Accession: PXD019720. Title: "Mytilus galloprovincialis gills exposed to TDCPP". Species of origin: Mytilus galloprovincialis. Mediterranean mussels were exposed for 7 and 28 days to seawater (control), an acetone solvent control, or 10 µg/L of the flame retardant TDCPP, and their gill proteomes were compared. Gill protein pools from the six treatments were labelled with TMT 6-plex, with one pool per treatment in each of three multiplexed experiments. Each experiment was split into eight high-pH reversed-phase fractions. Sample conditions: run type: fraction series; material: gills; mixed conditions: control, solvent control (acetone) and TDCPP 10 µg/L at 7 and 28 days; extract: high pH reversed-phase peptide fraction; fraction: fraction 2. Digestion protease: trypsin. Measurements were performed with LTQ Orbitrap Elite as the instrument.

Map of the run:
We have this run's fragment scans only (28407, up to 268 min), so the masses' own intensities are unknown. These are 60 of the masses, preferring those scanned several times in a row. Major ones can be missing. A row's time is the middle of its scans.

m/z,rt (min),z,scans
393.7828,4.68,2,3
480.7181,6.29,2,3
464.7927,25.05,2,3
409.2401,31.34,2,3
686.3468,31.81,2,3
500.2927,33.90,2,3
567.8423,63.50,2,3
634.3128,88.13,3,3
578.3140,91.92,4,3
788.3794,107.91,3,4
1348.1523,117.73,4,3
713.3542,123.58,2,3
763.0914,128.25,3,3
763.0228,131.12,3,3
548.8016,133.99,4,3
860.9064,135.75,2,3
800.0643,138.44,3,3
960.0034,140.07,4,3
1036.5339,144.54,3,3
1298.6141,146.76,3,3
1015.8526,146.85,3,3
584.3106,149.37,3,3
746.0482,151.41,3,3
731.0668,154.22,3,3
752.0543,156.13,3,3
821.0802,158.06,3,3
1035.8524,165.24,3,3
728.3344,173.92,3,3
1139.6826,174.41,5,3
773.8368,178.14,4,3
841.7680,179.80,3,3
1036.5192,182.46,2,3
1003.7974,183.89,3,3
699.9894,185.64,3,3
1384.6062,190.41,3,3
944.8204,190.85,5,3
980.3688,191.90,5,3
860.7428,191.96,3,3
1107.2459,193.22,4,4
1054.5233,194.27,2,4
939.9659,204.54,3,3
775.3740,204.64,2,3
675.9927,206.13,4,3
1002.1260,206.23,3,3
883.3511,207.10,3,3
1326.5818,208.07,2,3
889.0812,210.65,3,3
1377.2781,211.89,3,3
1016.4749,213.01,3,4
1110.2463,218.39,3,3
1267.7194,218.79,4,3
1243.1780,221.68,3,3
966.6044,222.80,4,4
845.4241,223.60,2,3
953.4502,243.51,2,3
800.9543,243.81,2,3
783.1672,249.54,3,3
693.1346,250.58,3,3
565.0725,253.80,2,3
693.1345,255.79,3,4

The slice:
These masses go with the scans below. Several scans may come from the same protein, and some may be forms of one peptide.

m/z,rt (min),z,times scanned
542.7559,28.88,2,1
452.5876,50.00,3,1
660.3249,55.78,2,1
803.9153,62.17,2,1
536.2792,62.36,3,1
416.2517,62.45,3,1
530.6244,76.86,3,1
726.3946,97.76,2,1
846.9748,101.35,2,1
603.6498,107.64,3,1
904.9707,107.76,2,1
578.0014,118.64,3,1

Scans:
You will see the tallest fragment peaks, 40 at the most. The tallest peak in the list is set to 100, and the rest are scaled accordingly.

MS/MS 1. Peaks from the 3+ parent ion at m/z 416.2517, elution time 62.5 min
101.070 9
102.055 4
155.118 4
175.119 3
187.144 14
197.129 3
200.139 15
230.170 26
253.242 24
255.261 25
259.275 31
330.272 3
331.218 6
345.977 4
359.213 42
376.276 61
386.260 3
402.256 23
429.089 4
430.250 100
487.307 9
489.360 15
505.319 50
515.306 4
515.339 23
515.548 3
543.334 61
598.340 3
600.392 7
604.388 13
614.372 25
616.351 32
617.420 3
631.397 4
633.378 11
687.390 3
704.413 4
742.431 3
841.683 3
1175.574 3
Plausible peptides:
#1 [TMT6plex]-EAIAQEK[TMT6plex] | very high, 99%
Fragment matches: 101.070 is immonium Q; 102.055 is immonium E; 230.170 is cleaved tag; 331.218 is a1; 359.213 is b1; 376.276 is y1; 402.256 is a2; 430.250 is b2; 487.307 is y2-H2O; 505.319 is y2; 515.339 is a3; 543.334 is b3; 614.372 is b4; 616.351 is y3-NH3; 633.378 is y3; 687.390 is y4-NH3; 704.413 is y4; 742.431 is b5

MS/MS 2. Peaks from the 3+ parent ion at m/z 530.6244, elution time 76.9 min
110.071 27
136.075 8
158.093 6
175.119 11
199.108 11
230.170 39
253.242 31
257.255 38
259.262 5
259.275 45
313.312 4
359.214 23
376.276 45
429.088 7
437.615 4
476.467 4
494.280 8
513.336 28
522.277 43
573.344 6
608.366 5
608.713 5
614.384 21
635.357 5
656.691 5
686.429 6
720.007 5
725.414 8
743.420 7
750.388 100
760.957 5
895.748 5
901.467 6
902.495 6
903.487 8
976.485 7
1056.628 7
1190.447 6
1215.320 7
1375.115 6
Plausible peptides:
#1 [TMT6plex]-EYIDPETHK[TMT6plex] | very high, 99%
Fragment matches: 110.071 is immonium H; 136.075 is immonium Y; 230.170 is cleaved tag; 359.214 is b1; 376.276 is y1; 494.280 is a2; 513.336 is y2; 522.277 is b2; 614.384 is y3; 635.357 is b3; 725.414 is y4-H2O; 743.420 is y4; 750.388 is b4; 976.485 is b6

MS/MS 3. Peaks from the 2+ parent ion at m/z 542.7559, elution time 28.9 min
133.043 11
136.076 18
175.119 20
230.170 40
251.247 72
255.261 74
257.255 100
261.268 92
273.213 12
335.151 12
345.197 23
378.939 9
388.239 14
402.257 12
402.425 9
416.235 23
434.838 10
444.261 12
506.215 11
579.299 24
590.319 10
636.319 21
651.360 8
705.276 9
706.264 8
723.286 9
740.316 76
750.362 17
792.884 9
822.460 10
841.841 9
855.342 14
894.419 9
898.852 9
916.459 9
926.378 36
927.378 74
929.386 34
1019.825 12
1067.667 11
Plausible peptides:
#1 [TMT6plex]-DAYGNC[Carbamidomethyl]R | very high, 99%
Fragment matches: 133.043 is immonium C(cam); 136.076 is immonium Y; 175.119 is y1; 230.170 is cleaved tag; 335.151 is y2; 345.197 is b1; 388.239 is a2; 416.235 is b2; 506.215 is y4; 579.299 is b3; 636.319 is b4; 723.286 is y6-NH3; 740.316 is y6; 750.362 is b5

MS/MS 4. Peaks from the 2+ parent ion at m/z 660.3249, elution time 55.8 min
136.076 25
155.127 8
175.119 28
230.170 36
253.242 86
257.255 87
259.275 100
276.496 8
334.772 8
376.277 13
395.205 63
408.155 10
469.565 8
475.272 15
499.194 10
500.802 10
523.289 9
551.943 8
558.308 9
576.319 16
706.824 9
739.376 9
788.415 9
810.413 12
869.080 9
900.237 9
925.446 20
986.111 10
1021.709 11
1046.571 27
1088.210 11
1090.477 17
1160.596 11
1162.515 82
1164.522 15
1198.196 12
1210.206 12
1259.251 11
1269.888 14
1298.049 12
Plausible peptides:
#1 [TMT6plex]-SSATYADGYR | very high, 99%
Fragment matches: 136.076 is immonium Y; 175.119 is y1; 230.170 is cleaved tag; 395.205 is y3; 475.272 is b3; 558.308 is b4-H2O; 576.319 is b4; 739.376 is b5; 810.413 is b6; 925.446 is b7

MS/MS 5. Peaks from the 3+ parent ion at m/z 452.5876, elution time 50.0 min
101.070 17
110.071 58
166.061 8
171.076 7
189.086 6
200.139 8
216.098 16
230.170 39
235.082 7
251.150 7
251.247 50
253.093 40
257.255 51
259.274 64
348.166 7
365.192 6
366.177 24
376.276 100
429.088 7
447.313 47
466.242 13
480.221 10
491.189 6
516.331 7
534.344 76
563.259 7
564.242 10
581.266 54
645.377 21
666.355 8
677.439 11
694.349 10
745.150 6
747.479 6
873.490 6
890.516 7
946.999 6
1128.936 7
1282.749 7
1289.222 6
Plausible peptides:
#1 TNIHDIQSAK[TMT6plex] | very high, 99%
Fragment matches: 101.070 is immonium Q; 110.071 is immonium H; 216.098 is b2; 230.170 is cleaved tag; 251.150 is int IH; 253.093 is int HD; 365.192 is int NIH; 366.177 is int IHD; 376.276 is y1; 447.313 is y2; 466.242 is b4; 480.221 is int NIHD; 516.331 is y3-H2O; 534.344 is y3; 563.259 is b5-H2O; 564.242 is b5-NH3; 581.266 is b5; 645.377 is y4-NH3; 666.355 is a6; 694.349 is b6; 873.490 is y6-NH3; 890.516 is y6

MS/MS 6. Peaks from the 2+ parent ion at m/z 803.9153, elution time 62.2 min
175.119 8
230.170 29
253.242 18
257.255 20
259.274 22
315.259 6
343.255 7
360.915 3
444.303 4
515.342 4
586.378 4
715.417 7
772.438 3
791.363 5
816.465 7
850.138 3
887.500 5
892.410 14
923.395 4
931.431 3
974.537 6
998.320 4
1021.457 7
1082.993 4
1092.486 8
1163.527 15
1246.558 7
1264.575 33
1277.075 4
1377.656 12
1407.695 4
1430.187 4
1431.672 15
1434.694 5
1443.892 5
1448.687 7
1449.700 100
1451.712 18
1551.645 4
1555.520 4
Plausible peptides:
#1 [TMT6plex]-LTAAETASQNSER | very high, 99%
Fragment matches: 175.119 is y1; 230.170 is cleaved tag; 315.259 is a1; 343.255 is b1; 444.303 is b2; 515.342 is b3; 586.378 is b4; 715.417 is b5; 791.363 is y7; 816.465 is b6; 887.500 is b7; 892.410 is y8; 974.537 is b8; 1021.457 is y9; 1092.486 is y10; 1163.527 is y11; 1246.558 is y12-H2O; 1264.575 is y12

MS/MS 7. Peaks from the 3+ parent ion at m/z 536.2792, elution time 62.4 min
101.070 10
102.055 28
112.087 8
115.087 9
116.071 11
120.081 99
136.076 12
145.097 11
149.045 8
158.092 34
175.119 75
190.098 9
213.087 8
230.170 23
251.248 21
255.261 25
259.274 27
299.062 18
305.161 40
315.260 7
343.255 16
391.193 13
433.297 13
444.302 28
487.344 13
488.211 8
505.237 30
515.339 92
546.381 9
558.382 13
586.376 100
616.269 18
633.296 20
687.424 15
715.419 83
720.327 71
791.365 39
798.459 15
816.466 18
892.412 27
Same neutral mass as scan 6, in a different charge state and at about the same time. The peaks in common include scan 6's b2, b3, b4, b5, b6, y1, y7 and y8.
Plausible peptides:
#1 [TMT6plex]-LTAAETASQNSER | very high, 99%
Fragment matches: 101.070 is immonium Q; 102.055 is immonium E; 112.087 is immonium R-NH3; 158.092 is y1-NH3; 175.119 is y1; 230.170 is cleaved tag; 315.260 is a1; 343.255 is b1; 391.193 is y3; 444.302 is b2; 487.344 is a3; 488.211 is y4-NH3; 505.237 is y4; 515.339 is b3; 558.382 is a4; 586.376 is b4; 616.269 is y5-NH3; 633.296 is y5; 687.424 is a5; 715.419 is b5; 720.327 is y6; 791.365 is y7; 798.459 is b6-H2O; 816.466 is b6; 892.412 is y8

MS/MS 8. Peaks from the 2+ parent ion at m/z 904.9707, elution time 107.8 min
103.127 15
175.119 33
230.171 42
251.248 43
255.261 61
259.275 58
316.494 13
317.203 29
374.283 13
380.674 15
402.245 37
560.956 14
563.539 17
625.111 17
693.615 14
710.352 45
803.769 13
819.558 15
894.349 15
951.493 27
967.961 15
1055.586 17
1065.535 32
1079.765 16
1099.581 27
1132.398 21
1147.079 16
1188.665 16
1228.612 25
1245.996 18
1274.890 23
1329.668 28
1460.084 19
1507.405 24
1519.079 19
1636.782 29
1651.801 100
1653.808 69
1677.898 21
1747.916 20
Plausible peptides:
#1 [TMT6plex]-SYTELQNVQDQVR | very high, 99%
Fragment matches: 175.119 is y1; 230.171 is cleaved tag; 317.203 is b1; 402.245 is y3; 710.352 is b4; 951.493 is b6; 1065.535 is b7; 1099.581 is y9; 1228.612 is y10; 1329.668 is y11

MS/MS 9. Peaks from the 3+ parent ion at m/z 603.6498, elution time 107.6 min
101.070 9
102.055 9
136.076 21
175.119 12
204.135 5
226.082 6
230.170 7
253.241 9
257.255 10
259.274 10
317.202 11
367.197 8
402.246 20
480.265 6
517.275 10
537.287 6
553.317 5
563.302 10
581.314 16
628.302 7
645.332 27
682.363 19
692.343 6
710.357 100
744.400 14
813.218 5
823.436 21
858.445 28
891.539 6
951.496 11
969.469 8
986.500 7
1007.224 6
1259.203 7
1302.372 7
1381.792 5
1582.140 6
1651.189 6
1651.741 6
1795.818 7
Same neutral mass as scan 8, at another charge and at about the same time. Recurring here: that scan's b1, b4, b6, y1 and y3.
Plausible peptides:
#1 [TMT6plex]-SYTELQNVQDQVR | very high, 99%
Fragment matches: 101.070 is immonium Q; 102.055 is immonium E; 136.076 is immonium Y; 175.119 is y1; 230.170 is cleaved tag; 317.202 is b1; 402.246 is y3; 480.265 is b2; 517.275 is y4; 553.317 is a3; 563.302 is b3-H2O; 581.314 is b3; 628.302 is y5-NH3; 645.332 is y5; 682.363 is a4; 692.343 is b4-H2O; 710.357 is b4; 744.400 is y6; 823.436 is b5; 858.445 is y7; 951.496 is b6; 969.469 is y8-NH3; 986.500 is y8

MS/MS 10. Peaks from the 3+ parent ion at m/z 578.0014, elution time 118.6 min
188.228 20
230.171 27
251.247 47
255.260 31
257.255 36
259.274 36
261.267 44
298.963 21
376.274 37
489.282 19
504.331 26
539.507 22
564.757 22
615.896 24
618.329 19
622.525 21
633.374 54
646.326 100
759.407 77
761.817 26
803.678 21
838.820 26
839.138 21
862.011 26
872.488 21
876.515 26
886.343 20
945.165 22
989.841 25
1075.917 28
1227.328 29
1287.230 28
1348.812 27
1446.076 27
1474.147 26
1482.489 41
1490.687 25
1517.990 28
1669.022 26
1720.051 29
Plausible peptides:
#1 [TMT6plex]-ASEEILQVEQK[TMT6plex] | very high, 99%
Fragment matches: 230.171 is cleaved tag; 376.274 is y1; 489.282 is a3; 504.331 is y2; 618.329 is a4; 633.374 is y3; 646.326 is b4; 759.407 is b5; 872.488 is b6

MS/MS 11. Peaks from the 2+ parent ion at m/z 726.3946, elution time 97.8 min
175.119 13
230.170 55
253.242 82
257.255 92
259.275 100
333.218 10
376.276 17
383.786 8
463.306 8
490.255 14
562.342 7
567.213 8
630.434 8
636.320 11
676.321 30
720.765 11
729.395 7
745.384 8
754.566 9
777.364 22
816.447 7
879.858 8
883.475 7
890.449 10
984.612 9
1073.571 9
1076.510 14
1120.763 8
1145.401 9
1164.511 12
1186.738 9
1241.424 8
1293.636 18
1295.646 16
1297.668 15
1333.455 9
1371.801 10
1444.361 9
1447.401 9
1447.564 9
Plausible peptides:
#1 [TMT6plex]-MEADTIADK[TMT6plex] | very high, 98%
Fragment matches: 230.170 is cleaved tag; 333.218 is a1; 376.276 is y1; 490.255 is b2; 562.342 is y3; 676.321 is b4; 777.364 is b5; 890.449 is b6; 1073.571 is y8-H2O; 1076.510 is b8

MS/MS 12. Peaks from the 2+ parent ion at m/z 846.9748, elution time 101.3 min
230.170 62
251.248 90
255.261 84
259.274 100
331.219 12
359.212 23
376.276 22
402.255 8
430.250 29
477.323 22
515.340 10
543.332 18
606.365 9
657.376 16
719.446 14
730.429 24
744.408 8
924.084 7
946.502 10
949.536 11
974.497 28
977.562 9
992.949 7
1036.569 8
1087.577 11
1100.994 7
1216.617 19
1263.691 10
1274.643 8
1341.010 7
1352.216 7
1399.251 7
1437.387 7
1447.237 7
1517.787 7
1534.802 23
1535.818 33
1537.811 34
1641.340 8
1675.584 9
Plausible peptides:
#1 [TMT6plex]-EALNSTELETK[TMT6plex] | very high, 99%
Fragment matches: 230.170 is cleaved tag; 331.219 is a1; 359.212 is b1; 376.276 is y1; 402.255 is a2; 430.250 is b2; 477.323 is y2; 515.340 is a3; 543.332 is b3; 606.365 is y3; 657.376 is b4; 719.446 is y4; 744.408 is b5; 946.502 is a7; 949.536 is y6; 974.497 is b7; 1036.569 is y7; 1087.577 is b8; 1216.617 is b9; 1263.691 is y9

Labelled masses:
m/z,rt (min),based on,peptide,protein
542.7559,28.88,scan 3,[TMT6plex]-DAYGNC[Carbamidomethyl]R,Uncharacterized protein (A0A8B6CB58)
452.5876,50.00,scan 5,TNIHDIQSAK[TMT6plex],Coiled-coil domain-containing protein 170 (A0A8B6BSQ3)
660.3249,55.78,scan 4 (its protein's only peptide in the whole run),[TMT6plex]-SSATYADGYR,Acyclic terpene utilisation N-terminal domain-containing protein (A0A8B6HD83) (rests on one peptide)
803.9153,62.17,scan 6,[TMT6plex]-LTAAETASQNSER,"Laminin, gamma 1 (A0A8B6GPC6)"
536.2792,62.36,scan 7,[TMT6plex]-LTAAETASQNSER,"Laminin, gamma 1 (A0A8B6GPC6)"
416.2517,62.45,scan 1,[TMT6plex]-EAIAQEK[TMT6plex],Thymosin beta (A0A8B6DFA7)
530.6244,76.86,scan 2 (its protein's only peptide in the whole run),[TMT6plex]-EYIDPETHK[TMT6plex],non-specific serine/threonine protein kinase (A0A8B6FEU8) (rests on one peptide)
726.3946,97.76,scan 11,[TMT6plex]-MEADTIADK[TMT6plex],Coiled-coil domain-containing protein 170 (A0A8B6BSQ3)
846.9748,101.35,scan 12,[TMT6plex]-EALNSTELETK[TMT6plex],Coiled-coil domain-containing protein 170 (A0A8B6BSQ3)
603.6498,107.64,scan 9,[TMT6plex]-SYTELQNVQDQVR,Coiled-coil domain-containing protein 170 (A0A8B6BSQ3)
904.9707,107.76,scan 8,[TMT6plex]-SYTELQNVQDQVR,Coiled-coil domain-containing protein 170 (A0A8B6BSQ3)
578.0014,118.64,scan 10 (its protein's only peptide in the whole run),[TMT6plex]-ASEEILQVEQK[TMT6plex],Template-activating factor I (A0A8B6DC85) (rests on one peptide)

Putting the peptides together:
- Scans 5, 8, 9, 11 and 12: 4 peptides of Coiled-coil domain-containing protein 170 (MGAL_10B083858, A0A8B6BSQ3). These scans cover residues 83-95, 320-330, 415-424 and 576-584 of its 861 residues.